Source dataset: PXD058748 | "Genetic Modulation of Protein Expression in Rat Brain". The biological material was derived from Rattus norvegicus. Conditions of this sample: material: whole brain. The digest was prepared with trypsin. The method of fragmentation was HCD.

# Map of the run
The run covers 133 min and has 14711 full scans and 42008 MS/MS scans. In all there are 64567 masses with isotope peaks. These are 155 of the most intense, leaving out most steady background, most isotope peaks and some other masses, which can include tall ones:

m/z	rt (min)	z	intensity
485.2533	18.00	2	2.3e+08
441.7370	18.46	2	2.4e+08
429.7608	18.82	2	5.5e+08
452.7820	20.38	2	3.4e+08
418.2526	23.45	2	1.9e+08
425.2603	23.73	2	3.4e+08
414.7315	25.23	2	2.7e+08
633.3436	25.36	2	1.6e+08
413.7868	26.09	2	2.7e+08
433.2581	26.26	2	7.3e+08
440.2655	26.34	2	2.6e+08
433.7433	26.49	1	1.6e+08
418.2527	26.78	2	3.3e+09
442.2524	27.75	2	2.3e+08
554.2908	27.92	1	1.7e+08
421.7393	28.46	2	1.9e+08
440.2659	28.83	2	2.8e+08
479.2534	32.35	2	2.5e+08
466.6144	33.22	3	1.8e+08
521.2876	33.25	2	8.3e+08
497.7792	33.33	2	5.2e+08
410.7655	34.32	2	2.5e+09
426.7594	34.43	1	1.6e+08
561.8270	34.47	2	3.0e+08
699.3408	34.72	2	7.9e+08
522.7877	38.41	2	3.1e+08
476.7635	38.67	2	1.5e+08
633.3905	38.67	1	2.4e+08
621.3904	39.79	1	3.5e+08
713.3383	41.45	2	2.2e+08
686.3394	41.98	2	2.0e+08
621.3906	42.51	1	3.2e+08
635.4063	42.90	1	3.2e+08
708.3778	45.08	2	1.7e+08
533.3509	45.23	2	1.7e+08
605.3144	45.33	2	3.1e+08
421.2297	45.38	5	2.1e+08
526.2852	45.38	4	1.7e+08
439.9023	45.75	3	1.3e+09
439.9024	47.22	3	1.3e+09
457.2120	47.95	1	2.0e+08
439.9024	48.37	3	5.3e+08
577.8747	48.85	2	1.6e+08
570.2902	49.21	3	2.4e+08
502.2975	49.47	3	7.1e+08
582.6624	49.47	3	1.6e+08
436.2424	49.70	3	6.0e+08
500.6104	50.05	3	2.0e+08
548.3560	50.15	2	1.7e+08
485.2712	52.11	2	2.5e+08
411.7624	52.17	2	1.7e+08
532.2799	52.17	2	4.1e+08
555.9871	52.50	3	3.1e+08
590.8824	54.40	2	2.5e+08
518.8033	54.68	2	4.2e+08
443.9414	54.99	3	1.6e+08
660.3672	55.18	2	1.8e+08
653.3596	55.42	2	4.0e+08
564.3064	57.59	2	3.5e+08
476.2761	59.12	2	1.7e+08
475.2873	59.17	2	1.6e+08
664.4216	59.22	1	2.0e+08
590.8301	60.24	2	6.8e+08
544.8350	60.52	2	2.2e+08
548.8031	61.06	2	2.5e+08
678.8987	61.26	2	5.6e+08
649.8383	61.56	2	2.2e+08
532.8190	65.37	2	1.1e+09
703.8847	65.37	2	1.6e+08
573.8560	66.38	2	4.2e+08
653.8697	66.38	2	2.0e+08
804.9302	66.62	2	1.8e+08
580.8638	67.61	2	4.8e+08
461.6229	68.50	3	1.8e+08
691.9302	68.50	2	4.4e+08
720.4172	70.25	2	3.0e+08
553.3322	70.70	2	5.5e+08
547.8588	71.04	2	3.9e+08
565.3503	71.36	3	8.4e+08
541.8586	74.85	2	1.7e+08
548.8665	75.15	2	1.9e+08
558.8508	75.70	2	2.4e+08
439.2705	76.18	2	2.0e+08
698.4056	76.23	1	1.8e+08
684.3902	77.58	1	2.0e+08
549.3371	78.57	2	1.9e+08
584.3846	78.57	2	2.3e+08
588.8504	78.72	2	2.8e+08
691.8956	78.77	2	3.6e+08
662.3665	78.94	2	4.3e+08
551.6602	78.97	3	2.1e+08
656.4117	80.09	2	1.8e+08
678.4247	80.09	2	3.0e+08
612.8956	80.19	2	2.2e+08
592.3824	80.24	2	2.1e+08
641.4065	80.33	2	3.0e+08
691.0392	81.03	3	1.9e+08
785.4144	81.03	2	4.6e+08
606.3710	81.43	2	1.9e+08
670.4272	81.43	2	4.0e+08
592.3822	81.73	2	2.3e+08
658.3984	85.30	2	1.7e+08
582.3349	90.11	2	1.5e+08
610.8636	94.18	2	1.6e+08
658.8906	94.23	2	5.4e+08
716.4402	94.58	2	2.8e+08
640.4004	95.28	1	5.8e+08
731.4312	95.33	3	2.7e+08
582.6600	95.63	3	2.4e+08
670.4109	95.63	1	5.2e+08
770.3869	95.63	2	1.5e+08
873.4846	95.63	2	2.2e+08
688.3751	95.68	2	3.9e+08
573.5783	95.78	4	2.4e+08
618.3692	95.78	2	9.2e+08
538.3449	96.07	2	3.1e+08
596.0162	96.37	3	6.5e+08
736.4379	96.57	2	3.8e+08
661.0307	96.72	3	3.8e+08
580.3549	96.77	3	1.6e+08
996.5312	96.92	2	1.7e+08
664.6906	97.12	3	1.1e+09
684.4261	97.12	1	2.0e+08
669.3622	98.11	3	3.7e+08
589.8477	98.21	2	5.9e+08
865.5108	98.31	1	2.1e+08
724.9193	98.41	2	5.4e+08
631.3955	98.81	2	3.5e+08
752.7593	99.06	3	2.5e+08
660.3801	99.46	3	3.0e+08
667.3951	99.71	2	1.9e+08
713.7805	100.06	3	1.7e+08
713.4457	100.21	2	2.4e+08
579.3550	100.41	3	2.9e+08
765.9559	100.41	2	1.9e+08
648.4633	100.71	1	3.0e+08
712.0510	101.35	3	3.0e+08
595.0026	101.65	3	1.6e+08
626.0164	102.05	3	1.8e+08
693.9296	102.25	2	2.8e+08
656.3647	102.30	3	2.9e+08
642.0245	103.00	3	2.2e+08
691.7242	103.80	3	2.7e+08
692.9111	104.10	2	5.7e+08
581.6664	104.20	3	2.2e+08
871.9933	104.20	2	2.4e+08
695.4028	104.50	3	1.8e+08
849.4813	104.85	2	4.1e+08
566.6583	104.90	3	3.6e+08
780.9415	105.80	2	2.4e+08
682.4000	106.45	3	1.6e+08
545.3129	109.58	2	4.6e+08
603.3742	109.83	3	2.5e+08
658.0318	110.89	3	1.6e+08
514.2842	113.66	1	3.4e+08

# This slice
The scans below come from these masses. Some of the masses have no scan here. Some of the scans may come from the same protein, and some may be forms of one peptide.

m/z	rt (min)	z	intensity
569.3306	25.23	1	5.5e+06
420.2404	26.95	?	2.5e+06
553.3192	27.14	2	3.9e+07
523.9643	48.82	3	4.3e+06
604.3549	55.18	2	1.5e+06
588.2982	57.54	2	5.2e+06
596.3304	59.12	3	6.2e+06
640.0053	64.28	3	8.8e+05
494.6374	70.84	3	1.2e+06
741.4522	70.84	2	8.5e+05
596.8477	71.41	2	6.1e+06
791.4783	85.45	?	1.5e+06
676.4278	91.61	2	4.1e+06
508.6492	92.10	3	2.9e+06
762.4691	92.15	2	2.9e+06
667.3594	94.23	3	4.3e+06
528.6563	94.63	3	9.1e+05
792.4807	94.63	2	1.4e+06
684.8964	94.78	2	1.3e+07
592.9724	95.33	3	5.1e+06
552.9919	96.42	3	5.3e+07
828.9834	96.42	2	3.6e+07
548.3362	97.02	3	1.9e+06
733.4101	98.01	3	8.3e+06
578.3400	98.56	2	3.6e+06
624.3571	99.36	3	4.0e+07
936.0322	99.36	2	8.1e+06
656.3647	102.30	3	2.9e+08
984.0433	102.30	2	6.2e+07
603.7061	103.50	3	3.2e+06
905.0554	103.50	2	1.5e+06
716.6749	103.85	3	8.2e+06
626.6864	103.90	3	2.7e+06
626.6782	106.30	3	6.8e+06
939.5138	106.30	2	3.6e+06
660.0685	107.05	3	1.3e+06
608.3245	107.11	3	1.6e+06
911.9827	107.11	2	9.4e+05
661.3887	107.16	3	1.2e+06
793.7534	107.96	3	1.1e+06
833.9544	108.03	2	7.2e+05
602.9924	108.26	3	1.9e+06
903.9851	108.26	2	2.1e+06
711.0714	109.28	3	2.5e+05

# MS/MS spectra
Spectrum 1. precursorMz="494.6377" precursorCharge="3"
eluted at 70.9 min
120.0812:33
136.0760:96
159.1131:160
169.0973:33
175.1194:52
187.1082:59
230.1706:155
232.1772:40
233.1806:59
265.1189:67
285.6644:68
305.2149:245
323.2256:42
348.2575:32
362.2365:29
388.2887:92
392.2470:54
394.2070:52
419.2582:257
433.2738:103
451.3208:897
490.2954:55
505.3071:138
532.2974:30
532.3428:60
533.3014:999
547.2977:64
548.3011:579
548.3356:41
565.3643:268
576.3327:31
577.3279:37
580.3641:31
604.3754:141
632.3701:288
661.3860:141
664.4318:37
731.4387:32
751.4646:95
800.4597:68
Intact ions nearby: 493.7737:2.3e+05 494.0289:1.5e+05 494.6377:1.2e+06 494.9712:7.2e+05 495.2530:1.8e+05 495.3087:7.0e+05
Assignments:
mz,ion
451.3208,y1
565.3643,y2
664.4318,y3
751.4646,y4
419.2582,b1
533.3014,b2
632.3701,b3
731.4387,b4
548.3356,y2-NH3
800.4597,b5-H2O
505.3071,a2
604.3754,a3
159.1131,internal-VS-CO
169.0973,internal-VS-H2O
187.1082,internal-VS
305.2149,tag ion
Proposed peptides:
  (tmtpro)-NNVVSVNK(tmtpro)	0.99

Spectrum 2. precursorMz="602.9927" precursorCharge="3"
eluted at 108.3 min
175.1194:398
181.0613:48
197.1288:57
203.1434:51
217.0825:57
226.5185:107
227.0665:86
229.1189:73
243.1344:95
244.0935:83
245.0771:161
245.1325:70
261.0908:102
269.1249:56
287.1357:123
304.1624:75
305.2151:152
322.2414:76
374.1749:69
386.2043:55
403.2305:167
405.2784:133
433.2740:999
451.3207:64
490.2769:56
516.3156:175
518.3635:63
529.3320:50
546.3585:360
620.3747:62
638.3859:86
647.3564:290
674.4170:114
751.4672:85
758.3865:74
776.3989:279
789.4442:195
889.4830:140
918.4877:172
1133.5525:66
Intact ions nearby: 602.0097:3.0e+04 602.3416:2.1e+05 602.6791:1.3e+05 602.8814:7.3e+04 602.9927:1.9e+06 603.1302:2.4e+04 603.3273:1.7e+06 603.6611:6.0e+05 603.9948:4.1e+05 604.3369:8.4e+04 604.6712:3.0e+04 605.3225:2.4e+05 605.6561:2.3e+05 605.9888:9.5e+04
Assignments:
mz,ion
175.1194,y1
304.1624,y2
403.2305,y3
516.3156,y4
647.3564,y5
776.3989,y6
889.4830,y7
1133.5525,y9
433.2740,b1
546.3585,b2
674.4170,b3
789.4442,b4
918.4877,b5
287.1357,y2-NH3
386.2043,y3-NH3
758.3865,y6-H2O
529.3320,b2-NH3
405.2784,a1
518.3635,a2
217.0825,internal-DE-CO
227.0665,internal-DE-H2O
229.1189,internal-VE
243.1344,internal-EL
244.0935,internal-QD
245.0771,internal-DE
245.1325,internal-ML
261.0908,internal-EM
374.1749,internal-LEM
305.2151,tag ion
Proposed peptides:
  (tmtpro)-QLQDELEMLVER	0.99

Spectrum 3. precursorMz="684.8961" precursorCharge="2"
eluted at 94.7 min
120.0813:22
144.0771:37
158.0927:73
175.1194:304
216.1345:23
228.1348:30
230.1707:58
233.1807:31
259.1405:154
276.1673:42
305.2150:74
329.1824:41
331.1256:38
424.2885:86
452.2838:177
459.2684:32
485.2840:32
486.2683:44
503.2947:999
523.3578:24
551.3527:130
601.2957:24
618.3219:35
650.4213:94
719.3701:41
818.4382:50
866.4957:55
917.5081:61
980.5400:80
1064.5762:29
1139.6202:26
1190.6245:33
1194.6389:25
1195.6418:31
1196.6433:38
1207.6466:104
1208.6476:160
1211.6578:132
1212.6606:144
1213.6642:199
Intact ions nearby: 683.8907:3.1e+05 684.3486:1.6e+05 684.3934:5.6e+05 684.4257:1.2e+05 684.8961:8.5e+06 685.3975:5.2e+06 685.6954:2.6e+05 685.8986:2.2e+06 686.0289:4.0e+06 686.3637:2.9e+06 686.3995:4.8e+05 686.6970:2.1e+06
Assignments:
mz,ion
175.1194,y1
276.1673,y2
503.2947,y5
618.3219,y6
719.3701,y7
818.4382,y8
917.5081,y9
452.2838,b1
551.3527,b2
650.4213,b3
866.4957,b5
980.5400,b7
158.0927,y1-NH3
259.1405,y2-NH3
485.2840,y5-H2O
486.2683,y5-NH3
601.2957,y6-NH3
424.2885,a1
523.3578,a2
228.1348,internal-GGI
329.1824,internal-GGIT
331.1256,internal-TDGG
120.0813,immonium F
305.2150,tag ion
Proposed peptides:
  (tmtpro)-FVVTDGGITR	0.99

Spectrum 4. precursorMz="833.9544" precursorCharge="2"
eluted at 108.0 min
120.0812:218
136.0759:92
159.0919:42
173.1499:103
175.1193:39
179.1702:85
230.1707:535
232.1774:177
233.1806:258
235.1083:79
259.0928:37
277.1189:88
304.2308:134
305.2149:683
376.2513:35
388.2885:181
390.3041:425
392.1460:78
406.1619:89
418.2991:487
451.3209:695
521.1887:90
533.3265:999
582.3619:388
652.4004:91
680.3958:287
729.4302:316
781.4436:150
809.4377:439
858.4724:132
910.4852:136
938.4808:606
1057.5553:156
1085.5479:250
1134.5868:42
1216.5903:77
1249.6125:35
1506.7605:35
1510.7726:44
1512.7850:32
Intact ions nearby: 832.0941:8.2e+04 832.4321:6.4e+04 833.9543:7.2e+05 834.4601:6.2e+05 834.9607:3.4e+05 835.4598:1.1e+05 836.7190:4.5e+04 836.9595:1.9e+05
Assignments:
mz,ion
451.3209,y1
582.3619,y2
729.4302,y3
858.4724,y4
1134.5868,y6
1249.6125,y7
418.2991,b1
533.3265,b2
680.3958,b3
809.4377,b4
938.4808,b5
1085.5479,b6
1216.5903,b7
390.3041,a1
652.4004,a3
781.4436,a4
910.4852,a5
1057.5553,a6
259.0928,internal-EE
277.1189,internal-FE
392.1460,internal-DFE
406.1619,internal-FEE
521.1887,internal-DFEE
120.0812,immonium F
305.2149,tag ion
Proposed peptides:
  (tmtpro)-LDFEEFMK(tmtpro)	0.99

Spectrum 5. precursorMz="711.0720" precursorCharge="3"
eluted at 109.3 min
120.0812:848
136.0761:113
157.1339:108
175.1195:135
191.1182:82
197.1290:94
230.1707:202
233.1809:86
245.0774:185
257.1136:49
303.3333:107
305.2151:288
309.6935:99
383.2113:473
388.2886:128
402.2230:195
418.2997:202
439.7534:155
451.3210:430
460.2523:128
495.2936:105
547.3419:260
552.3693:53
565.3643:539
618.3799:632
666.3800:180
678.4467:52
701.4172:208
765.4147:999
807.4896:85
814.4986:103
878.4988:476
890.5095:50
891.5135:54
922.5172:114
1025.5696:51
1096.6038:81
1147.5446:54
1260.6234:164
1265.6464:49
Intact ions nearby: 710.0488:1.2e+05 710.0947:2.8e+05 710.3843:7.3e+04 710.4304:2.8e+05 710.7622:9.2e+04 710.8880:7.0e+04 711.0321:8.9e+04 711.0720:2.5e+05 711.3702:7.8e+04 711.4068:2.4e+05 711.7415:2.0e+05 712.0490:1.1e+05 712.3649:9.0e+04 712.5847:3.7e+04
Assignments:
mz,ion
451.3210,y1
565.3643,y2
678.4467,y3
807.4896,y4
922.5172,y5
418.2997,b1
547.3419,b2
618.3799,b3
765.4147,b4
878.4988,b5
1025.5696,b6
1096.6038,b7
701.4172,b4-CH4SO
814.4986,b5-CH4SO
245.0774,internal-DE
120.0812,immonium F
305.2151,tag ion
Proposed peptides:
  (tmtpro)-LEAM(ox)LFAIDEINK(tmtpro)	0.99

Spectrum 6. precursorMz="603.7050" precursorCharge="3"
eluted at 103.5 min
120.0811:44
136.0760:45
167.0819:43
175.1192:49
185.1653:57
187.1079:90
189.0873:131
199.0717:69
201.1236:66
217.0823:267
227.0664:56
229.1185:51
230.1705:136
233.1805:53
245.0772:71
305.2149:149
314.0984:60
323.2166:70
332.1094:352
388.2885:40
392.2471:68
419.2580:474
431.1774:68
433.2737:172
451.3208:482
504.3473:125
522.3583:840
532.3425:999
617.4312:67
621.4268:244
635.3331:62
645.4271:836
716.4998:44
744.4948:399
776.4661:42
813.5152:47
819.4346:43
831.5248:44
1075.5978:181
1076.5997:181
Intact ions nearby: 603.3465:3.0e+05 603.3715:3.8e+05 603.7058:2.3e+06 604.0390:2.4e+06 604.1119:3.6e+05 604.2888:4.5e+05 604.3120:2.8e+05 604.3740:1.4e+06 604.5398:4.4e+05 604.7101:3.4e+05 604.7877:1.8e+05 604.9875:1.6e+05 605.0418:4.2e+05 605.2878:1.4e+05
Assignments:
mz,ion
451.3208,y1
522.3583,y2
621.4268,y3
419.2580,b1
532.3425,b2
645.4271,b3
744.4948,b4
831.5248,b5
1075.5978,b7
716.4998,y4-H2O
813.5152,b5-H2O
504.3473,a2
617.4312,a3
187.1079,internal-VS
189.0873,internal-SE-CO
199.0717,internal-SE-H2O
201.1236,internal-DL-CO
217.0823,internal-SE
227.0664,internal-ED-H2O
229.1185,internal-DL
245.0772,internal-ED
314.0984,internal-SED-H2O
332.1094,internal-SED
431.1774,internal-VSED
305.2149,tag ion
1076.5997,b7 isotope
Proposed peptides:
  (tmtpro)-NILVSEDLVAK(tmtpro)	0.99

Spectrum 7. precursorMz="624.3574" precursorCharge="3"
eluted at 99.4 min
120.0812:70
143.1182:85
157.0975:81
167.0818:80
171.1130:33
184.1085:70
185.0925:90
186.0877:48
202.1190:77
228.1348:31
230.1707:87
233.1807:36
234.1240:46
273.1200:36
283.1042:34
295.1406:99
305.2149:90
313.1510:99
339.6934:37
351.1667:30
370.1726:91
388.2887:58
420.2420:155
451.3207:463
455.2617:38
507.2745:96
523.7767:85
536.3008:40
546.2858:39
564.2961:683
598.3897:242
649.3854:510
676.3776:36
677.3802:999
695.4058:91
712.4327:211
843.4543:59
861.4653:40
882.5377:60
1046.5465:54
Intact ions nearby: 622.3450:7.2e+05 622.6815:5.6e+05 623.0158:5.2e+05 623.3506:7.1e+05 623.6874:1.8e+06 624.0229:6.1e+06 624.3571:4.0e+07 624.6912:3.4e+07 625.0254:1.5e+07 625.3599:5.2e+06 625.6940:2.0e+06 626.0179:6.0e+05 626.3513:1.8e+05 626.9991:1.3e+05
Assignments:
mz,ion
451.3207,y1
598.3897,y2
712.4327,y3
882.5377,y5
420.2420,b1
507.2745,b2
564.2961,b3
677.3802,b4
861.4653,b6
1046.5465,b8
695.4058,y3-NH3
546.2858,b3-H2O
843.4543,b6-H2O
536.3008,a3
649.3854,a4
143.1182,internal-GL-CO
157.0975,internal-PS-CO
167.0818,internal-PS-H2O
171.1130,internal-GL
185.0925,internal-PS
186.0877,internal-QG
228.1348,internal-LN
273.1200,internal-SQG
295.1406,internal-PSQ-H2O
313.1510,internal-PSQ
370.1726,internal-PSQG
120.0812,immonium F
305.2149,tag ion
Proposed peptides:
  (tmtpro)-DSGLPSQGLNFK(tmtpro)	0.99

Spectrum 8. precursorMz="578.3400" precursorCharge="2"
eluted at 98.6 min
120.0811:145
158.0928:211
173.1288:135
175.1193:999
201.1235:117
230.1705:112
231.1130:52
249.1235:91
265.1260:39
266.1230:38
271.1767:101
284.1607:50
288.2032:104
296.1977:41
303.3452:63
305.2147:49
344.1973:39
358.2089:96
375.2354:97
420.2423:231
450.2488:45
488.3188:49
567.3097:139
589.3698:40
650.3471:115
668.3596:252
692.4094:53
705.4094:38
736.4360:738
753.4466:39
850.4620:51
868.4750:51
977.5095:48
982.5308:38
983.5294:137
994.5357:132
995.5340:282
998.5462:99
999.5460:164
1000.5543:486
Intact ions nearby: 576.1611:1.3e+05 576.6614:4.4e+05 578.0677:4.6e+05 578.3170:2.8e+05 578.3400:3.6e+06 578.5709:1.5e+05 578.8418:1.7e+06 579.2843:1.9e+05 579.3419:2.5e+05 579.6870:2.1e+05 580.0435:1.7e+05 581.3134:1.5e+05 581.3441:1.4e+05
Assignments:
mz,ion
175.1193,y1
288.2032,y2
375.2354,y3
488.3188,y4
589.3698,y5
736.4360,y6
420.2423,b1
567.3097,b2
668.3596,b3
868.4750,b5
158.0928,y1-NH3
271.1767,y2-NH3
358.2089,y3-NH3
650.3471,b3-H2O
850.4620,b5-H2O
173.1288,internal-LS-CO
201.1235,internal-LS
231.1130,internal-FT-H2O
249.1235,internal-FT
120.0811,immonium F
305.2147,tag ion
Proposed peptides:
  (tmtpro)-DFTLSLR	0.99

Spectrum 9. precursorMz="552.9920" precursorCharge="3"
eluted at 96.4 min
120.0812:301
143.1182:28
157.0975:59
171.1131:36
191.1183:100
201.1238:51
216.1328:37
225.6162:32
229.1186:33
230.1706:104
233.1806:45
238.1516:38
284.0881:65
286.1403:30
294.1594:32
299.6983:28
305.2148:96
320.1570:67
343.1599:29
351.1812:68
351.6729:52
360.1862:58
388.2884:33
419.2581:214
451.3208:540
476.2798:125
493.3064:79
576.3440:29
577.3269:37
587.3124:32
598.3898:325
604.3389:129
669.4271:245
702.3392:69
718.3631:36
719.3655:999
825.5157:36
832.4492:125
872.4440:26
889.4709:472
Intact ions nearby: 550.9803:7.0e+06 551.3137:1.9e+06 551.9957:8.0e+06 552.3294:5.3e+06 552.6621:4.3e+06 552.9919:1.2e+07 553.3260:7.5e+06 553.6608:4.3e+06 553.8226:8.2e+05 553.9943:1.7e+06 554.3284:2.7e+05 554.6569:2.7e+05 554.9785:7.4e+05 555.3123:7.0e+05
Assignments:
mz,ion
451.3208,y1
598.3898,y2
299.6983,y2++
669.4271,y3
825.5157,y5
419.2581,b1
476.2798,b2
604.3389,b3
719.3655,b4
832.4492,b5
889.4709,b6
587.3124,b3-NH3
702.3392,b4-NH3
872.4440,b6-NH3
576.3440,a3
143.1182,internal-LG-CO
157.0975,internal-GV
171.1131,internal-LG
201.1238,internal-DL-CO
229.1186,internal-DL
286.1403,internal-DLG
120.0812,immonium F
305.2148,tag ion
Proposed peptides:
  (tmtpro)-NGQDLGVAFK(tmtpro)	0.99

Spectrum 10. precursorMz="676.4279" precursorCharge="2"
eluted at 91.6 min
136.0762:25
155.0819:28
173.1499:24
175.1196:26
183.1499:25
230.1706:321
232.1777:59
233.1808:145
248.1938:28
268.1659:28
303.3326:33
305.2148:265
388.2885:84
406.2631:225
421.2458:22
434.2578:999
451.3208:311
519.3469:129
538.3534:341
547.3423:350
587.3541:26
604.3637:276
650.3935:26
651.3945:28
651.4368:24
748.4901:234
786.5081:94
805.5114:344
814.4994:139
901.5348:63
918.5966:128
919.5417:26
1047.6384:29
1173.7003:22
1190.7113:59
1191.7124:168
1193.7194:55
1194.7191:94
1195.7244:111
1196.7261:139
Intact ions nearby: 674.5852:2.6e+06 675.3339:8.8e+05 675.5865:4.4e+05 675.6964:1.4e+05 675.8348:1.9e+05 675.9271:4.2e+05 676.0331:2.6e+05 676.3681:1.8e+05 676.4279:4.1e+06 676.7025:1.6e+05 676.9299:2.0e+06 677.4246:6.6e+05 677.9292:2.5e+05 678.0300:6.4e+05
Assignments:
mz,ion
451.3208,y1
538.3534,y2
651.4368,y3
748.4901,y4
805.5114,y5
918.5966,y6
434.2578,b1
547.3423,b2
604.3637,b3
814.4994,b5
901.5348,b6
406.2631,a1
519.3469,a2
786.5081,a5
155.0819,internal-GP
268.1659,internal-IGP
305.2148,tag ion
Proposed peptides:
  (tmtpro)-EIGPLSK(tmtpro)	0.99

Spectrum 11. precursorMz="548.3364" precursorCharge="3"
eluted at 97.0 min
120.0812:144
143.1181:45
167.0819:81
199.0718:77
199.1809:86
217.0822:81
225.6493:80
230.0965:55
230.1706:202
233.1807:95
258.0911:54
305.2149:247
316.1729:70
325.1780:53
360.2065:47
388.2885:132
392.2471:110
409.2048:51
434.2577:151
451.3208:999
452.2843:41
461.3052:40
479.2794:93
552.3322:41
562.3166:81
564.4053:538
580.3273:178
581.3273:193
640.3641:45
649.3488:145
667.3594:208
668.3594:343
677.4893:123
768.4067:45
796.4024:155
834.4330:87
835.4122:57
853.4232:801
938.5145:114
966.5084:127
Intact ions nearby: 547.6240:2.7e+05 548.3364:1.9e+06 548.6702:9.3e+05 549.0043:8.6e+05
Assignments:
mz,ion
451.3208,y1
564.4053,y2
677.4893,y3
392.2471,b1
479.2794,b2
580.3273,b3
667.3594,b4
796.4024,b5
853.4232,b6
966.5084,b7
562.3166,b3-H2O
649.3488,b4-H2O
835.4122,b6-H2O
552.3322,a3
768.4067,a5
938.5145,a7
199.0718,internal-SE-H2O
217.0822,internal-SE
305.2149,tag ion
Proposed peptides:
  (tmtpro)-SSTSEGLLLK(tmtpro)	0.99

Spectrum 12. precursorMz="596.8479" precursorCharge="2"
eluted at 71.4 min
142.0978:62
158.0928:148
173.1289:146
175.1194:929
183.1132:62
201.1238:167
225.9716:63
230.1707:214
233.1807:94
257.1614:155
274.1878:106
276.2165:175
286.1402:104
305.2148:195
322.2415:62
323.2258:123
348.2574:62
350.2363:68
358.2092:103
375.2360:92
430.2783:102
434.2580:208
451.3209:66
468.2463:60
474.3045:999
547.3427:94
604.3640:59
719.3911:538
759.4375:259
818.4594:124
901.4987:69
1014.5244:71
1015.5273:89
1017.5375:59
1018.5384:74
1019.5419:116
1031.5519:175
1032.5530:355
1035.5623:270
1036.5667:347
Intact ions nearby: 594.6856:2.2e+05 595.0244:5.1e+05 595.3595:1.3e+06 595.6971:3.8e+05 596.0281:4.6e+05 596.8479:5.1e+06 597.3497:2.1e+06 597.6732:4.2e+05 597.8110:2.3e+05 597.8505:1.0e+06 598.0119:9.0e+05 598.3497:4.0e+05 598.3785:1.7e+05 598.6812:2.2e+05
Assignments:
mz,ion
175.1194,y1
274.1878,y2
375.2360,y3
474.3045,y4
759.4375,y7
434.2580,b1
547.3427,b2
604.3640,b3
719.3911,b4
818.4594,b5
158.0928,y1-NH3
257.1614,y2-NH3
358.2092,y3-NH3
901.4987,b6-H2O
173.1289,internal-VT-CO
183.1132,internal-VT-H2O
201.1238,internal-VT
286.1402,internal-LGD
305.2148,tag ion
Proposed peptides:
  (tmtpro)-ELGDVTVR	0.99

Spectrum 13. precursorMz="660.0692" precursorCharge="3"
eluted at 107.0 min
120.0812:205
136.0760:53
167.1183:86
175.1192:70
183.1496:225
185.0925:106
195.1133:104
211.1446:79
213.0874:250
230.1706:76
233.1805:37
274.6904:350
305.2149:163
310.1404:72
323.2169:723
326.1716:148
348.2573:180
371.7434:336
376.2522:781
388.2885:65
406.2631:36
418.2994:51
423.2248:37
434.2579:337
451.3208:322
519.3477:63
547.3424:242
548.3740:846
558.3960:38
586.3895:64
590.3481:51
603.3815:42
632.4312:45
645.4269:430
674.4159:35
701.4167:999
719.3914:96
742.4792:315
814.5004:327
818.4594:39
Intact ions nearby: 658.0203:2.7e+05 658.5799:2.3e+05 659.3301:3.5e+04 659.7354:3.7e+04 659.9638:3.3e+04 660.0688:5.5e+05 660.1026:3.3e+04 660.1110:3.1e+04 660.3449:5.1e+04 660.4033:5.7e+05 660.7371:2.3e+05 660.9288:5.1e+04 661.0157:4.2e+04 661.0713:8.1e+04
Assignments:
mz,ion
451.3208,y1
548.3740,y2
274.6904,y2++
645.4269,y3
323.2169,y3++
742.4792,y4
371.7434,y4++
376.2522,b1
586.3895,b3
701.4167,b4
814.5004,b5
348.2573,a1
558.3960,a3
167.1183,internal-PP-CO
183.1496,internal-PL-CO
185.0925,internal-PD-CO
195.1133,internal-PP
211.1446,internal-PL
213.0874,internal-PD
310.1404,internal-PDP
326.1716,internal-PLD
423.2248,internal-PIPD
305.2149,tag ion
Proposed peptides:
  (tmtpro)-APLDIPIPDPPPK(tmtpro)	0.99

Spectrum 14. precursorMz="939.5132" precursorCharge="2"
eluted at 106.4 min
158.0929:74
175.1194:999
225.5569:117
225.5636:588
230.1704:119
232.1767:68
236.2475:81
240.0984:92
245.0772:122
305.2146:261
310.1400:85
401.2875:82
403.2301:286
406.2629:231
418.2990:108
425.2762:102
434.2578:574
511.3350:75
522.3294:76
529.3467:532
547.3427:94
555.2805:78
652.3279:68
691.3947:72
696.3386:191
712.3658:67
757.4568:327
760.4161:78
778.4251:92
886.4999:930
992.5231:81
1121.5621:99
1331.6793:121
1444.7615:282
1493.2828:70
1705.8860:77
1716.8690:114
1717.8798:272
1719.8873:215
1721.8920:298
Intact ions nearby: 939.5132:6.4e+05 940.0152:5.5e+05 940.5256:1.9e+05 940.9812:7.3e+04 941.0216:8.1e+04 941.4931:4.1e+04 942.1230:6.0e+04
Assignments:
mz,ion
175.1194,y1
401.2875,y3
529.3467,y4
757.4568,y6
886.4999,y7
1331.6793,y12
1444.7615,y13
434.2578,b1
547.3427,b2
691.3947,b4
778.4251,b5
992.5231,b7
1121.5621,b8
158.0929,y1-NH3
511.3350,y4-H2O
760.4161,b5-H2O
406.2629,a1
245.0772,internal-DE
305.2146,tag ion
Proposed peptides:
  (tmtpro)-ELGSSVDEVEQLIR	0.99

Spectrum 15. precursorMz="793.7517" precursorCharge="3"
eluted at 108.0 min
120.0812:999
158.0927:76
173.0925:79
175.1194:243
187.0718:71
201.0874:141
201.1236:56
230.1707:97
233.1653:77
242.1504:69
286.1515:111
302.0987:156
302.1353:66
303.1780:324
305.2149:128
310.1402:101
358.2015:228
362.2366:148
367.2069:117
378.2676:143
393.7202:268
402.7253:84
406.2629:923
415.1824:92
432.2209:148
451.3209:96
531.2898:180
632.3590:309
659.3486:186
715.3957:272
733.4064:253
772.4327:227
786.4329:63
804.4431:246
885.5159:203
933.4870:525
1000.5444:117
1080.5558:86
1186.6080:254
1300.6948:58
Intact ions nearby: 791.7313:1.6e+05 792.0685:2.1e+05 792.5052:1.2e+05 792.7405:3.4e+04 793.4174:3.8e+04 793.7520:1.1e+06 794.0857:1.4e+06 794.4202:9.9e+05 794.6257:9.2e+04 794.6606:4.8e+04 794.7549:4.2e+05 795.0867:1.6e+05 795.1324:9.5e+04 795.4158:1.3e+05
Assignments:
mz,ion
175.1194,y1
303.1780,y2
432.2209,y3
531.2898,y4
659.3486,y5
772.4327,y6
885.5159,y7
1000.5444,y8
1186.6080,y10
406.2629,b1
632.3590,b3
733.4064,b4
804.4431,b5
933.4870,b6
1080.5558,b7
158.0927,y1-NH3
286.1515,y2-NH3
715.3957,b4-H2O
786.4329,b5-H2O
378.2676,a1
173.0925,internal-TA
187.0718,internal-GE
201.0874,internal-AE
242.1504,internal-LQ
302.0987,internal-GED
302.1353,internal-ETA
415.1824,internal-LGED
120.0812,immonium F
305.2149,tag ion
Proposed peptides:
  (tmtpro)-TPETAEFLGEDLLQVEQR	0.99

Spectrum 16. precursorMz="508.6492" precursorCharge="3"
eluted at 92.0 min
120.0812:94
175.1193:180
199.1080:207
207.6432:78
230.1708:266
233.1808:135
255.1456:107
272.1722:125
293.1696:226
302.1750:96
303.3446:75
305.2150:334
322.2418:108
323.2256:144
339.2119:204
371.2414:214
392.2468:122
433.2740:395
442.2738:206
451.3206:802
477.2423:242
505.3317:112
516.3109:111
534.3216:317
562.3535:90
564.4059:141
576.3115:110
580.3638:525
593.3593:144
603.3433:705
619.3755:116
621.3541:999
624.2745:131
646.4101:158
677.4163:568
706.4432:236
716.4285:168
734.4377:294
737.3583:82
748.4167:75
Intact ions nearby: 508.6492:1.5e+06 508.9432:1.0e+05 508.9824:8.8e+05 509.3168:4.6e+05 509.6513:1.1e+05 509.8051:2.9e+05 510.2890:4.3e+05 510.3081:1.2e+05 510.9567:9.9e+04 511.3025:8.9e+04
Assignments:
mz,ion
451.3206,y1
580.3638,y2
677.4163,y3
339.2119,y3++
433.2740,b1
534.3216,b2
621.3541,b3
734.4377,b4
562.3535,y2-H2O
516.3109,b2-H2O
603.3433,b3-H2O
716.4285,b4-H2O
593.3593,a3
706.4432,a4
305.2150,tag ion
Proposed peptides:
  (tmtpro)-QTSILPEK(tmtpro)	0.99

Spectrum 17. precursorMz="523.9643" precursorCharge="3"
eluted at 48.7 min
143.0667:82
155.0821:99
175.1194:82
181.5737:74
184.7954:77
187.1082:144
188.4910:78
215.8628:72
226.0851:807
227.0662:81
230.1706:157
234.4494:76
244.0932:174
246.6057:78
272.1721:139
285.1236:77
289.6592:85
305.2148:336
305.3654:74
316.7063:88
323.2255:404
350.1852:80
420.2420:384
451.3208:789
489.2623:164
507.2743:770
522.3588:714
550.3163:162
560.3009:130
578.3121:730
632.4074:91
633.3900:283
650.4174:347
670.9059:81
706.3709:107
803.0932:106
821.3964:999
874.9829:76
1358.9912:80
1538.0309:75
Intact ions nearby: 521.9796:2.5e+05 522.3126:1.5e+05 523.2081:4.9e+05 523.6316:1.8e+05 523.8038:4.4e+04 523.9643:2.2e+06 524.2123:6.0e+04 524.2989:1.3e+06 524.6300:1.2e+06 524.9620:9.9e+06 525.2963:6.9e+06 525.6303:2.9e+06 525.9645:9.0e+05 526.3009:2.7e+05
Assignments:
mz,ion
451.3208,y1
522.3588,y2
650.4174,y3
420.2420,b1
507.2743,b2
578.3121,b3
706.3709,b4
821.3964,b5
632.4074,y3-H2O
633.3900,y3-NH3
489.2623,b2-H2O
560.3009,b3-H2O
550.3163,a3
244.0932,internal-QD
305.2148,tag ion
Proposed peptides:
  (tmtpro)-DSAQDVQAK(tmtpro)	0.99

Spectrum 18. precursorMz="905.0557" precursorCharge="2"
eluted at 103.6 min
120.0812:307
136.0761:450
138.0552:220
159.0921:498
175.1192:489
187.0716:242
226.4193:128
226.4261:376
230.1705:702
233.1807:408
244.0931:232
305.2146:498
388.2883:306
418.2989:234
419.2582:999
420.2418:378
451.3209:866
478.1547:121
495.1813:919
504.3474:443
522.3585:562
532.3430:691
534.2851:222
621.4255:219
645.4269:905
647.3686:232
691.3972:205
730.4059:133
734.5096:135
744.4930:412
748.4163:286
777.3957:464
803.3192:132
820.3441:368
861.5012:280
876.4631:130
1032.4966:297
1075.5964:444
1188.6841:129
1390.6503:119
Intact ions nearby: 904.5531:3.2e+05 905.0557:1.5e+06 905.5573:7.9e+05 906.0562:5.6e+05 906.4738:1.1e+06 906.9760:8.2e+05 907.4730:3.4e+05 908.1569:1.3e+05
Same neutral mass as scan 6, at another charge and at about the same time. Shared peaks include scan 6's b1, b2, b3, b4, b7, y1, y2 and y3.
Assignments:
mz,ion
451.3209,y1
522.3585,y2
621.4255,y3
734.5096,y4
419.2582,b1
532.3430,b2
645.4269,b3
744.4930,b4
1075.5964,b7
1188.6841,b8
504.3474,a2
305.2146,tag ion
Proposed peptides:
  (tmtpro)-NILVSEDLVAK(tmtpro)	0.99

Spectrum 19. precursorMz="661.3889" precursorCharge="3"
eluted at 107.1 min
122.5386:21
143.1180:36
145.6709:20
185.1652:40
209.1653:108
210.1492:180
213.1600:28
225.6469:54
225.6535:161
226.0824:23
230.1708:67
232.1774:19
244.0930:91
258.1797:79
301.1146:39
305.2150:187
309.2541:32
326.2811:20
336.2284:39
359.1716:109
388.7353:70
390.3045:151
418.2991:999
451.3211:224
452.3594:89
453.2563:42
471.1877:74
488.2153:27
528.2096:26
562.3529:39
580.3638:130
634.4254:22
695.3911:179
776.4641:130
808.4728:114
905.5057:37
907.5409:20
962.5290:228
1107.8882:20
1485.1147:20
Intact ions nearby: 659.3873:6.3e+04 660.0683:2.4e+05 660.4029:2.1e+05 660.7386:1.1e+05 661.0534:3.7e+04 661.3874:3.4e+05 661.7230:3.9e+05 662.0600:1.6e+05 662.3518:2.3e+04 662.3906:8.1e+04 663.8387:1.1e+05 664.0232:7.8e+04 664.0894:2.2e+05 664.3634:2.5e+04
Assignments:
mz,ion
451.3211,y1
580.3638,y2
695.3911,y3
808.4728,y4
907.5409,y5
418.2991,b1
776.4641,b4
905.5057,b5
962.5290,b6
562.3529,y2-H2O
390.3045,a1
634.4254,a3
185.1652,internal-IV-CO
213.1600,internal-IV
226.0824,internal-NE-H2O
244.0930,internal-NE
301.1146,internal-NEG
359.1716,internal-PFN
488.2153,internal-PFNE
305.2150,tag ion
Proposed peptides:
  (tmtpro)-LPFNEGIVLDEK(tmtpro)	0.99

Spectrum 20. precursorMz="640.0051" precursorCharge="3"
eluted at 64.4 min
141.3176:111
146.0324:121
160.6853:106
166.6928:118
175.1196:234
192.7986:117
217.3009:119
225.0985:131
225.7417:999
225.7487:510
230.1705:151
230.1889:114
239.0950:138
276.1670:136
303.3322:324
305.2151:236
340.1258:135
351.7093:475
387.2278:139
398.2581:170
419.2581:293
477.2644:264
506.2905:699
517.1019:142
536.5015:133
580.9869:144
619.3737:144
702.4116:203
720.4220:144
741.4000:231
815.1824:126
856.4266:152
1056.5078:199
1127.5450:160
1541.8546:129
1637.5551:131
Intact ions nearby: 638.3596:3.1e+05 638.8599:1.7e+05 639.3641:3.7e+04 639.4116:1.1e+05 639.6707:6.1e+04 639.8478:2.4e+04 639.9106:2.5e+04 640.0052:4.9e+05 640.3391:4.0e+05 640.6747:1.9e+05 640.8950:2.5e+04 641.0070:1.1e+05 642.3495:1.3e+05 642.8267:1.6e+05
Assignments:
mz,ion
175.1196,y1
276.1670,y2
741.4000,y6
856.4266,y7
1056.5078,y9
1127.5450,y10
419.2581,b1
506.2905,b2
619.3737,b3
720.4220,b4
702.4116,b4-H2O
340.1258,internal-DSH
305.2151,tag ion
Proposed peptides:
  (tmtpro)-NSLTAAAEDSHIQTR	0.99

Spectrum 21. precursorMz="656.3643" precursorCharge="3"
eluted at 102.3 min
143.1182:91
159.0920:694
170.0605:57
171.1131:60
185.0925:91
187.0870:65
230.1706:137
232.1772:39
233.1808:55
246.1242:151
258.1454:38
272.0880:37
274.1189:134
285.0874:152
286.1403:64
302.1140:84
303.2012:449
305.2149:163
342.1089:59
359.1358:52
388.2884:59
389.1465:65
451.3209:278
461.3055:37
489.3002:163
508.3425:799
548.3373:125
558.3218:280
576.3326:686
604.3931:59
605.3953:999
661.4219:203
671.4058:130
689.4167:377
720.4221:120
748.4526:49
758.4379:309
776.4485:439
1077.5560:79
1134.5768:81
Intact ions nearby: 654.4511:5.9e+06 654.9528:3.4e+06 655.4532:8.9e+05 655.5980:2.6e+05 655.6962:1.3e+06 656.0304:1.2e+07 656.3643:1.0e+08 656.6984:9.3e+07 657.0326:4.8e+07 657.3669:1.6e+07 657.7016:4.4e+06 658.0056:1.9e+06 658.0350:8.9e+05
Assignments:
mz,ion
451.3209,y1
508.3425,y2
605.3953,y3
303.2012,y3++
720.4221,y4
489.3002,b2
576.3326,b3
689.4167,b4
776.4485,b5
1077.5560,b7
1134.5768,b8
558.3218,b3-H2O
671.4058,b4-H2O
758.4379,b5-H2O
461.3055,a2
548.3373,a3
661.4219,a4
748.4526,a5
143.1182,internal-GL-CO
171.1131,internal-GL
246.1242,internal-SW-CO
274.1189,internal-SW
286.1403,internal-DGL
302.1140,internal-WD
359.1358,internal-WDG
389.1465,internal-SWD
159.0920,immonium W
305.2149,tag ion
Proposed peptides:
  (tmtpro)-PSSISWDGLDPGK(tmtpro)	0.90

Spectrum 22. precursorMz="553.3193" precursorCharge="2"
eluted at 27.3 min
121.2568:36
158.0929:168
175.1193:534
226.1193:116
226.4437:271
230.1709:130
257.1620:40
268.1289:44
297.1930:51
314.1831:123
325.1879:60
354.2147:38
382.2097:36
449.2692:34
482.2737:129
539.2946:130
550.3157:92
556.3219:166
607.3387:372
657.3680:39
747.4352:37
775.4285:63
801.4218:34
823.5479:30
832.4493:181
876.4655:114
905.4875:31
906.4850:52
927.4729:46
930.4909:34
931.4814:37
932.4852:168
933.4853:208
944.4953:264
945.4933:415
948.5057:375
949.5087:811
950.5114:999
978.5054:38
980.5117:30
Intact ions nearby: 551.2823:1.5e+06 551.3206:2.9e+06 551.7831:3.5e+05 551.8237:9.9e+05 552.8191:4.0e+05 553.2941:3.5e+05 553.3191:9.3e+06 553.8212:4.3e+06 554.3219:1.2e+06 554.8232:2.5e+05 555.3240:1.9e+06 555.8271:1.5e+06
Assignments:
mz,ion
175.1193,y1
556.3219,y6
657.3680,y7
449.2692,b2
550.3157,b3
607.3387,b4
775.4285,b6
832.4493,b7
158.0929,y1-NH3
257.1620,y2-NH3
314.1831,y3-NH3
482.2737,y5-NH3
539.2946,y6-NH3
747.4352,a6
226.1193,internal-GPA
325.1879,internal-PAGV
Proposed peptides:
  (tmtpro)-GSTGPAGVR	0.99

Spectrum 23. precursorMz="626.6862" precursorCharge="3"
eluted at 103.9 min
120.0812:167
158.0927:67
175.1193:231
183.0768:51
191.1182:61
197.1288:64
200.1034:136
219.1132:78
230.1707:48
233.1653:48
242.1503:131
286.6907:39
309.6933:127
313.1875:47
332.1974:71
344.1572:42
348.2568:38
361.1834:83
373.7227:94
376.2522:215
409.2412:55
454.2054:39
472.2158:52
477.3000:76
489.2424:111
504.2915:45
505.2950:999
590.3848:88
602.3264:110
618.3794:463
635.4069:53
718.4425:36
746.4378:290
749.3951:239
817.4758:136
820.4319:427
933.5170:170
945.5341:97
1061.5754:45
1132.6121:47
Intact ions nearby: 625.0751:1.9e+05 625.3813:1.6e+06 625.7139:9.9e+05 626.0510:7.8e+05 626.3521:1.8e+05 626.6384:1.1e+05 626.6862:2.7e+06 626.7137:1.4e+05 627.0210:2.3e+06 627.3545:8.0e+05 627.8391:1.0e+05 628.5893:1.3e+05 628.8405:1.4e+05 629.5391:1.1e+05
Assignments:
mz,ion
175.1193,y1
361.1834,y3
489.2424,y4
602.3264,y5
749.3951,y6
820.4319,y7
933.5170,y8
1061.5754,y9
1132.6121,y10
376.2522,b1
505.2950,b2
618.3794,b3
746.4378,b4
817.4758,b5
945.5341,b6
158.0927,y1-NH3
344.1572,y3-NH3
472.2158,y4-NH3
348.2568,a1
477.3000,a2
590.3848,a3
718.4425,a4
191.1182,internal-AF-CO
200.1034,internal-QA
219.1132,internal-AF
242.1503,internal-LQ
313.1875,internal-LQA
332.1974,internal-IAF
120.0812,immonium F
Proposed peptides:
  (tmtpro)-AELQAQIAFLQGER	0.99

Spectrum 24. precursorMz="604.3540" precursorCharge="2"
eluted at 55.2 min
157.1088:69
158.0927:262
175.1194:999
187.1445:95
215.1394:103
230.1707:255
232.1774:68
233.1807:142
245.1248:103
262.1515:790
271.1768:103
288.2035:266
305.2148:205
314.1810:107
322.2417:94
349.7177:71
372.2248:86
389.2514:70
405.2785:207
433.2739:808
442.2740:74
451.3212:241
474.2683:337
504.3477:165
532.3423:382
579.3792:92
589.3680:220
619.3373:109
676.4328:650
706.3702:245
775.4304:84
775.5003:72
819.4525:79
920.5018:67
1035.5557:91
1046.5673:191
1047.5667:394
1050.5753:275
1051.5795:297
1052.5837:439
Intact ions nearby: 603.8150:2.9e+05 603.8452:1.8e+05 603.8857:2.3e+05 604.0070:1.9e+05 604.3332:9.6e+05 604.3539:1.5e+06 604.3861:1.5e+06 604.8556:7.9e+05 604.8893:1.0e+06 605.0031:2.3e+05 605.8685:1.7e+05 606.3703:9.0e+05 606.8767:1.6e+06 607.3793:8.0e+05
Assignments:
mz,ion
175.1194,y1
288.2035,y2
389.2514,y3
589.3680,y5
775.4304,y7
433.2739,b1
619.3373,b3
706.3702,b4
819.4525,b5
920.5018,b6
157.1088,y1-H2O
158.0927,y1-NH3
271.1768,y2-NH3
372.2248,y3-NH3
405.2785,a1
305.2148,tag ion
Proposed peptides:
  (tmtpro)-QGESITIR	0.99

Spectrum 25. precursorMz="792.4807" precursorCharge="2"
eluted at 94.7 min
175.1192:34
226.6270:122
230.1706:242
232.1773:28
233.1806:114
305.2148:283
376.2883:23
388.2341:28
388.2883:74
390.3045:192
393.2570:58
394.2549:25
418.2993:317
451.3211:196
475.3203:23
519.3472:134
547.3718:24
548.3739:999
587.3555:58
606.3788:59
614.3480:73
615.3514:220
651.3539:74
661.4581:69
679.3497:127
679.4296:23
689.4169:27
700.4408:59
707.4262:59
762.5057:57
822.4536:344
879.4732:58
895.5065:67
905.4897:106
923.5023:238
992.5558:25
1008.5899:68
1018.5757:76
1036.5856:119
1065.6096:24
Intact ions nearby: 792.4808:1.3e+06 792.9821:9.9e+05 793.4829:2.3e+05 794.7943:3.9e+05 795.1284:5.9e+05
Assignments:
mz,ion
451.3211,y1
548.3739,y2
661.4581,y3
762.5057,y4
1065.6096,y7
418.2993,b1
519.3472,b2
606.3788,b3
707.4262,b4
822.4536,b5
923.5023,b6
1036.5856,b7
689.4169,b4-H2O
905.4897,b6-H2O
1018.5757,b7-H2O
390.3045,a1
679.4296,a4
895.5065,a6
1008.5899,a7
305.2148,tag ion
Proposed peptides:
  (tmtpro)-LTSTDTLPK(tmtpro)	0.99

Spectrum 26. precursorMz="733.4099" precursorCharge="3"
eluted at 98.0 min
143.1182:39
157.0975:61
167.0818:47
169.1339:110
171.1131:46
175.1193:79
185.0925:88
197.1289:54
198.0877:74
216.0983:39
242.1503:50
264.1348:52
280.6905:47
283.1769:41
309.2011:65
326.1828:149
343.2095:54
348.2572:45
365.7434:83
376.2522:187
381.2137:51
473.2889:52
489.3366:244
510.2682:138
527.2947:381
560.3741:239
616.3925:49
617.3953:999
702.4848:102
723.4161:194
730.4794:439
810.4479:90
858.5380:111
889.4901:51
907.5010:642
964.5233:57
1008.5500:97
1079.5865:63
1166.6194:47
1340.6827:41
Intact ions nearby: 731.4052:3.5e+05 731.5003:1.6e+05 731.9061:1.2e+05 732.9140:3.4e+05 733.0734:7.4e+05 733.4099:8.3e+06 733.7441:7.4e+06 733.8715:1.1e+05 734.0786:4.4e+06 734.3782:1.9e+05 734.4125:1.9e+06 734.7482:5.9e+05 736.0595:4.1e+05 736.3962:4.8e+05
Assignments:
mz,ion
175.1193,y1
343.2095,y3
527.2947,y5
723.4161,y7
810.4479,y8
907.5010,y9
1008.5500,y10
1079.5865,y11
1166.6194,y12
1340.6827,y14
376.2522,b1
489.3366,b2
560.3741,b3
617.3953,b4
730.4794,b5
858.5380,b6
326.1828,y3-NH3
510.2682,y5-NH3
889.4901,y9-H2O
348.2572,a1
702.4848,a5
143.1182,internal-GL-CO
157.0975,internal-PS-CO
167.0818,internal-PS-H2O
169.1339,internal-PV-CO
171.1131,internal-GL
185.0925,internal-PS
197.1289,internal-PV
198.0877,internal-QS-H2O
216.0983,internal-QS
242.1503,internal-LQ
381.2137,internal-PSPV
Proposed peptides:
  (tmtpro)-ALAGLQSSSATPSPVPSPAR	0.99

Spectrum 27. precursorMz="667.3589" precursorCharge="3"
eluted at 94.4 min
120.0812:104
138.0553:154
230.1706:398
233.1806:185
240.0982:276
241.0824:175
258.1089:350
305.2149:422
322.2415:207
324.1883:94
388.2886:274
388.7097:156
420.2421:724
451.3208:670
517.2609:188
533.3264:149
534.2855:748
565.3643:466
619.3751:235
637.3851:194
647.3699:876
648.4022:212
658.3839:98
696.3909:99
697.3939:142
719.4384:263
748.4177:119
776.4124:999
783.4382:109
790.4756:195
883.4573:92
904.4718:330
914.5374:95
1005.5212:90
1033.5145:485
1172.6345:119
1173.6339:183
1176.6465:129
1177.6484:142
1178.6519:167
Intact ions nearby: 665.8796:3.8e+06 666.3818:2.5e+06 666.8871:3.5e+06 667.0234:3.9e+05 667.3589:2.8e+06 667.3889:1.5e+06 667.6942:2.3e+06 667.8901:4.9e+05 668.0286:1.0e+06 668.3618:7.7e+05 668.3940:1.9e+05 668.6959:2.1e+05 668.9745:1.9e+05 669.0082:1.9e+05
Assignments:
mz,ion
451.3208,y1
565.3643,y2
783.4382,y4
420.2421,b1
534.2855,b2
647.3699,b3
776.4124,b4
904.4718,b5
1033.5145,b6
648.4022,y3-CH4SO
719.4384,y4-CH4SO
790.4756,y5-CH4SO
517.2609,b2-NH3
619.3751,a3
748.4177,a4
1005.5212,a6
240.0982,internal-EQ-H2O
258.1089,internal-EQ
305.2149,tag ion
Proposed peptides:
  (tmtpro)-DNLEQEIAAM(ox)NK(tmtpro)	0.99

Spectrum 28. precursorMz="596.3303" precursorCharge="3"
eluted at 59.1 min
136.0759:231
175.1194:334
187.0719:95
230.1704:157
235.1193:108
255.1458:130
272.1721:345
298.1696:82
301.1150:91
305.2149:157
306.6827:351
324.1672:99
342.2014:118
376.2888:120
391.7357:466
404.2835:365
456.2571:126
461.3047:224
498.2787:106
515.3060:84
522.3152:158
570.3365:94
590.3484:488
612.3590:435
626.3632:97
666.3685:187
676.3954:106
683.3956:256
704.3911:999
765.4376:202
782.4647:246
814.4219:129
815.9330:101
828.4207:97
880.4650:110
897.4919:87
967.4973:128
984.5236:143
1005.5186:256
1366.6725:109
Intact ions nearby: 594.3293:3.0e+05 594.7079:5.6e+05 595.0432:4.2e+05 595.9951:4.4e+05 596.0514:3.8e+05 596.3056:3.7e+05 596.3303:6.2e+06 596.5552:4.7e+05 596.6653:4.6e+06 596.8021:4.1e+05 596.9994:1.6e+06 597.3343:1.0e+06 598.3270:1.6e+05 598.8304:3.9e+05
Assignments:
mz,ion
175.1194,y1
272.1721,y2
515.3060,y4
612.3590,y5
306.6827,y5++
683.3956,y6
342.2014,y6++
782.4647,y7
391.7357,y7++
897.4919,y8
984.5236,y9
404.2835,b1
461.3047,b2
590.3484,b3
704.3911,b4
1005.5186,b7
255.1458,y2-NH3
498.2787,y4-NH3
298.1696,y5-NH3++
666.3685,y6-NH3
765.4376,y7-NH3
880.4650,y8-NH3
967.4973,y9-NH3
1366.6725,y13-NH3
376.2888,a1
676.3954,a4
187.0719,internal-GE
301.1150,internal-GEN
305.2149,tag ion
Proposed peptides:
  (tmtpro)-VGENVSDVAPSRPR	0.99

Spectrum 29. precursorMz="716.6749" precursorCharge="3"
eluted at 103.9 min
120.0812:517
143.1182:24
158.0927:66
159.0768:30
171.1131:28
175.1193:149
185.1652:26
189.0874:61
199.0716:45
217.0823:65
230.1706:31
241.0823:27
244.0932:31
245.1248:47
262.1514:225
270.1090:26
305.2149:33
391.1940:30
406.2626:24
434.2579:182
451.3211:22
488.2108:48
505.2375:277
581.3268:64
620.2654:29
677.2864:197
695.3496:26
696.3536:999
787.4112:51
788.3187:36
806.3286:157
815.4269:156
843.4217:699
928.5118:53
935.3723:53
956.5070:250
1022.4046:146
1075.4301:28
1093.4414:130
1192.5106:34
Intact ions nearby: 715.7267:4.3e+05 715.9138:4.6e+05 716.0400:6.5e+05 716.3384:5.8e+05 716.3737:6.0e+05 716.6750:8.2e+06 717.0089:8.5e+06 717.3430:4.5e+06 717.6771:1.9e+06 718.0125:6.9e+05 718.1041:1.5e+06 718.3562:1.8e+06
Assignments:
mz,ion
175.1193,y1
262.1514,y2
391.1940,y3
505.2375,y4
620.2654,y5
677.2864,y6
806.3286,y7
935.3723,y8
1022.4046,y9
1093.4414,y10
1192.5106,y11
434.2579,b1
581.3268,b2
696.3536,b3
843.4217,b4
956.5070,b5
158.0927,y1-NH3
245.1248,y2-NH3
488.2108,y4-NH3
788.3187,y7-H2O
1075.4301,y10-H2O
406.2626,a1
815.4269,a4
928.5118,a5
143.1182,internal-VA-CO
159.0768,internal-AS
171.1131,internal-VA
189.0874,internal-SE-CO
199.0716,internal-SE-H2O
217.0823,internal-SE
244.0932,internal-NE
120.0812,immonium F
305.2149,tag ion
Proposed peptides:
  (tmtpro)-EFDFLVASEEGDNESR	0.99

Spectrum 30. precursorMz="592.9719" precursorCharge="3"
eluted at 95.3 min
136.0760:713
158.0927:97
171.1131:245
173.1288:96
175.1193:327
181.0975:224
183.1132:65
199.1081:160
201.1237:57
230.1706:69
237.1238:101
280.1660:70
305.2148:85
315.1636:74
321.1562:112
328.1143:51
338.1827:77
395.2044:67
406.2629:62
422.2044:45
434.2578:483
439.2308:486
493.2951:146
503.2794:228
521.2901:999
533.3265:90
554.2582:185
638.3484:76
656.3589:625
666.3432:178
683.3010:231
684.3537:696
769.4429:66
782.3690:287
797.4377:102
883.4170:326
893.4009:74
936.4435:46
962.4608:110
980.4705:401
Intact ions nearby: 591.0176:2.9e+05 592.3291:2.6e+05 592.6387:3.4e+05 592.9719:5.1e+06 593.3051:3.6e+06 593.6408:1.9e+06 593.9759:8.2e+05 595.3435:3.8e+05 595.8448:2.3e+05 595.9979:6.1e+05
Assignments:
mz,ion
175.1193,y1
338.1827,y2
439.2308,y3
554.2582,y4
683.3010,y5
782.3690,y6
883.4170,y7
980.4705,y8
434.2578,b1
521.2901,b2
684.3537,b3
797.4377,b4
158.0927,y1-NH3
321.1562,y2-NH3
422.2044,y3-NH3
962.4608,y8-H2O
503.2794,b2-H2O
666.3432,b3-H2O
406.2629,a1
493.2951,a2
656.3589,a3
769.4429,a4
171.1131,internal-PT-CO
173.1288,internal-TV-CO
181.0975,internal-PT-H2O
183.1132,internal-TV-H2O
199.1081,internal-PT
201.1237,internal-TV
136.0760,immonium Y
305.2148,tag ion
Proposed peptides:
  (tmtpro)-ESYIPTVEDTYR	0.99

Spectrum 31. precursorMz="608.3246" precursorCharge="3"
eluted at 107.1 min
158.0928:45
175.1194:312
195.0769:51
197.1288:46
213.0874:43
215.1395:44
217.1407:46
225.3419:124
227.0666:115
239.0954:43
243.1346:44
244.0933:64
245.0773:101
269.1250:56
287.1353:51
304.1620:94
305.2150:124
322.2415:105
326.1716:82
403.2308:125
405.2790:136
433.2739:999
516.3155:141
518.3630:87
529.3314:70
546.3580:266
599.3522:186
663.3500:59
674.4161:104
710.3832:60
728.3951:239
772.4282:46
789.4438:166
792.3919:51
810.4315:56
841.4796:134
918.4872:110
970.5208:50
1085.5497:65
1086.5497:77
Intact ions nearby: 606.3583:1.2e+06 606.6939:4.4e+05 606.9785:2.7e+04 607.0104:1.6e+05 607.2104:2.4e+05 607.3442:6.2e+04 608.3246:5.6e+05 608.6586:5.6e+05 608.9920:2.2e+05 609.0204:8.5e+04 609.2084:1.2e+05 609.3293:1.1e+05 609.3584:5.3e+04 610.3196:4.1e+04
Against scan 2, the neutral mass is about 16.00 Da heavier. The peaks in common include scan 2's b2, b3, b4, b5, y1, y2, y3 and y4. Moved by the same mass: that scan's y5 to 663.3500, y6 to 792.3919.
Assignments:
mz,ion
175.1194,y1
304.1620,y2
403.2308,y3
516.3155,y4
663.3500,y5
792.3919,y6
433.2739,b1
546.3580,b2
674.4161,b3
789.4438,b4
918.4872,b5
158.0928,y1-NH3
287.1353,y2-NH3
599.3522,y5-CH4SO
728.3951,y6-CH4SO
841.4796,y7-CH4SO
970.5208,y8-CH4SO
1085.5497,y9-CH4SO
529.3314,b2-NH3
405.2790,a1
518.3630,a2
215.1395,internal-EL-CO
227.0666,internal-DE-H2O
243.1346,internal-EL
244.0933,internal-QD
245.0773,internal-DE
305.2150,tag ion
1086.5497,y9-CH4SO isotope
Proposed peptides:
  (tmtpro)-QLQDELEM(ox)LVER	0.99

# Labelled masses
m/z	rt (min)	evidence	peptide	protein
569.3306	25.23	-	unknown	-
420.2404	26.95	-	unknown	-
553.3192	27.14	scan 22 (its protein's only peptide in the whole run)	(tmtpro)-GSTGPAGVR	Col1a2 (rests on one peptide)
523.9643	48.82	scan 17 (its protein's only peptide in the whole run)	(tmtpro)-DSAQDVQAK(tmtpro)	Flii (rests on one peptide)
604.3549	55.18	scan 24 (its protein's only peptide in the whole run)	(tmtpro)-QGESITIR	Pdgfrb (rests on one peptide)
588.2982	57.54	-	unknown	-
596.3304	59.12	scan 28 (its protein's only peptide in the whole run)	(tmtpro)-VGENVSDVAPSRPR	Tubgcp6 (rests on one peptide)
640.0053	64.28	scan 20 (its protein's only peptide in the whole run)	(tmtpro)-NSLTAAAEDSHIQTR	Svil (rests on one peptide)
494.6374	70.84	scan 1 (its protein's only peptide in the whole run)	(tmtpro)-NNVVSVNK(tmtpro)	Tgfbi (rests on one peptide)
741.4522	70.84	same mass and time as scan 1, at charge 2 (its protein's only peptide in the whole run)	(tmtpro)-NNVVSVNK(tmtpro)	Tgfbi (rests on one peptide)
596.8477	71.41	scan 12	(tmtpro)-ELGDVTVR	Robo2
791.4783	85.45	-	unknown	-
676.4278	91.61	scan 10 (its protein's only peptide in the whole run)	(tmtpro)-EIGPLSK(tmtpro)	Epha7 (rests on one peptide)
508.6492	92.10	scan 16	(tmtpro)-QTSILPEK(tmtpro)	Trim2
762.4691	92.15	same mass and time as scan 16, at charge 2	(tmtpro)-QTSILPEK(tmtpro)	Trim2
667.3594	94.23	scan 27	(tmtpro)-DNLEQEIAAM(ox)NK(tmtpro)	Mfn2
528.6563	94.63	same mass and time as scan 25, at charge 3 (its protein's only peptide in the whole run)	(tmtpro)-LTSTDTLPK(tmtpro)	Epb41 (rests on one peptide)
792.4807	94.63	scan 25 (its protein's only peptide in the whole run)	(tmtpro)-LTSTDTLPK(tmtpro)	Epb41 (rests on one peptide)
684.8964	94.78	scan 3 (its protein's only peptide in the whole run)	(tmtpro)-FVVTDGGITR	Cacna2d1 (rests on one peptide)
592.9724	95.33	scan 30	(tmtpro)-ESYIPTVEDTYR	Diras2
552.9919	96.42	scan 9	(tmtpro)-NGQDLGVAFK(tmtpro)	Hnrnpu
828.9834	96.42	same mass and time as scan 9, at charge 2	(tmtpro)-NGQDLGVAFK(tmtpro)	Hnrnpu
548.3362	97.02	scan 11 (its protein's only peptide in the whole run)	(tmtpro)-SSTSEGLLLK(tmtpro)	Mrpl1 (rests on one peptide)
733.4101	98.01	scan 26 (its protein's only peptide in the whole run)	(tmtpro)-ALAGLQSSSATPSPVPSPAR	Caskin1 (rests on one peptide)
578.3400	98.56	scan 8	(tmtpro)-DFTLSLR	Trim2
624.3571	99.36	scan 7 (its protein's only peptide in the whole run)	(tmtpro)-DSGLPSQGLNFK(tmtpro)	Dlg1 (rests on one peptide)
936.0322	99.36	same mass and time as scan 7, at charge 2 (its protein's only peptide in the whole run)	(tmtpro)-DSGLPSQGLNFK(tmtpro)	Dlg1 (rests on one peptide)
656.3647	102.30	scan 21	(tmtpro)-PSSISWDGLDPGK(tmtpro)	-
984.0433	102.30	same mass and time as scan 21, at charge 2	(tmtpro)-PSSISWDGLDPGK(tmtpro)	-
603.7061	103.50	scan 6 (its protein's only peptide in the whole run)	(tmtpro)-NILVSEDLVAK(tmtpro)	Matk (rests on one peptide)
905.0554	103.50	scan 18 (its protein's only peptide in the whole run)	(tmtpro)-NILVSEDLVAK(tmtpro)	Matk (rests on one peptide)
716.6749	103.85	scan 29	(tmtpro)-EFDFLVASEEGDNESR	Strn
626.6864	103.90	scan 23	(tmtpro)-AELQAQIAFLQGER	Strn
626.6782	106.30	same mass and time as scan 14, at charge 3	(tmtpro)-ELGSSVDEVEQLIR	Sptbn4
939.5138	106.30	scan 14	(tmtpro)-ELGSSVDEVEQLIR	Sptbn4
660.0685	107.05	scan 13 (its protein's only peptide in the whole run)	(tmtpro)-APLDIPIPDPPPK(tmtpro)	Psme2 (rests on one peptide)
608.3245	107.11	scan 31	(tmtpro)-QLQDELEM(ox)LVER	Psmd2
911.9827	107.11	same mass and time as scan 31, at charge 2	(tmtpro)-QLQDELEM(ox)LVER	Psmd2
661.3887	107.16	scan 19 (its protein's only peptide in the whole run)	(tmtpro)-LPFNEGIVLDEK(tmtpro)	Abcb10 (rests on one peptide)
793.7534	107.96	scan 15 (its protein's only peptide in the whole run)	(tmtpro)-TPETAEFLGEDLLQVEQR	Sh3bp1 (rests on one peptide)
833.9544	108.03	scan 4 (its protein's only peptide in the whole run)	(tmtpro)-LDFEEFMK(tmtpro)	Slc25a24 (rests on one peptide)
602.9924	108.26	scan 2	(tmtpro)-QLQDELEMLVER	Psmd2
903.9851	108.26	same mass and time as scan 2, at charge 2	(tmtpro)-QLQDELEMLVER	Psmd2
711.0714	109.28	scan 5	(tmtpro)-LEAM(ox)LFAIDEINK(tmtpro)	Grm3

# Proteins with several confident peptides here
- Scans 8 and 16: 2 peptides of Tripartite motif-containing protein 2 (Trim2, D3ZQG6). These scans cover residues 65-72 and 400-406 of its 744 residues.
- Scans 23 and 29: 2 peptides of Striatin (Strn, P70483). These scans cover residues 75-88 and 287-302 of its 780 residues.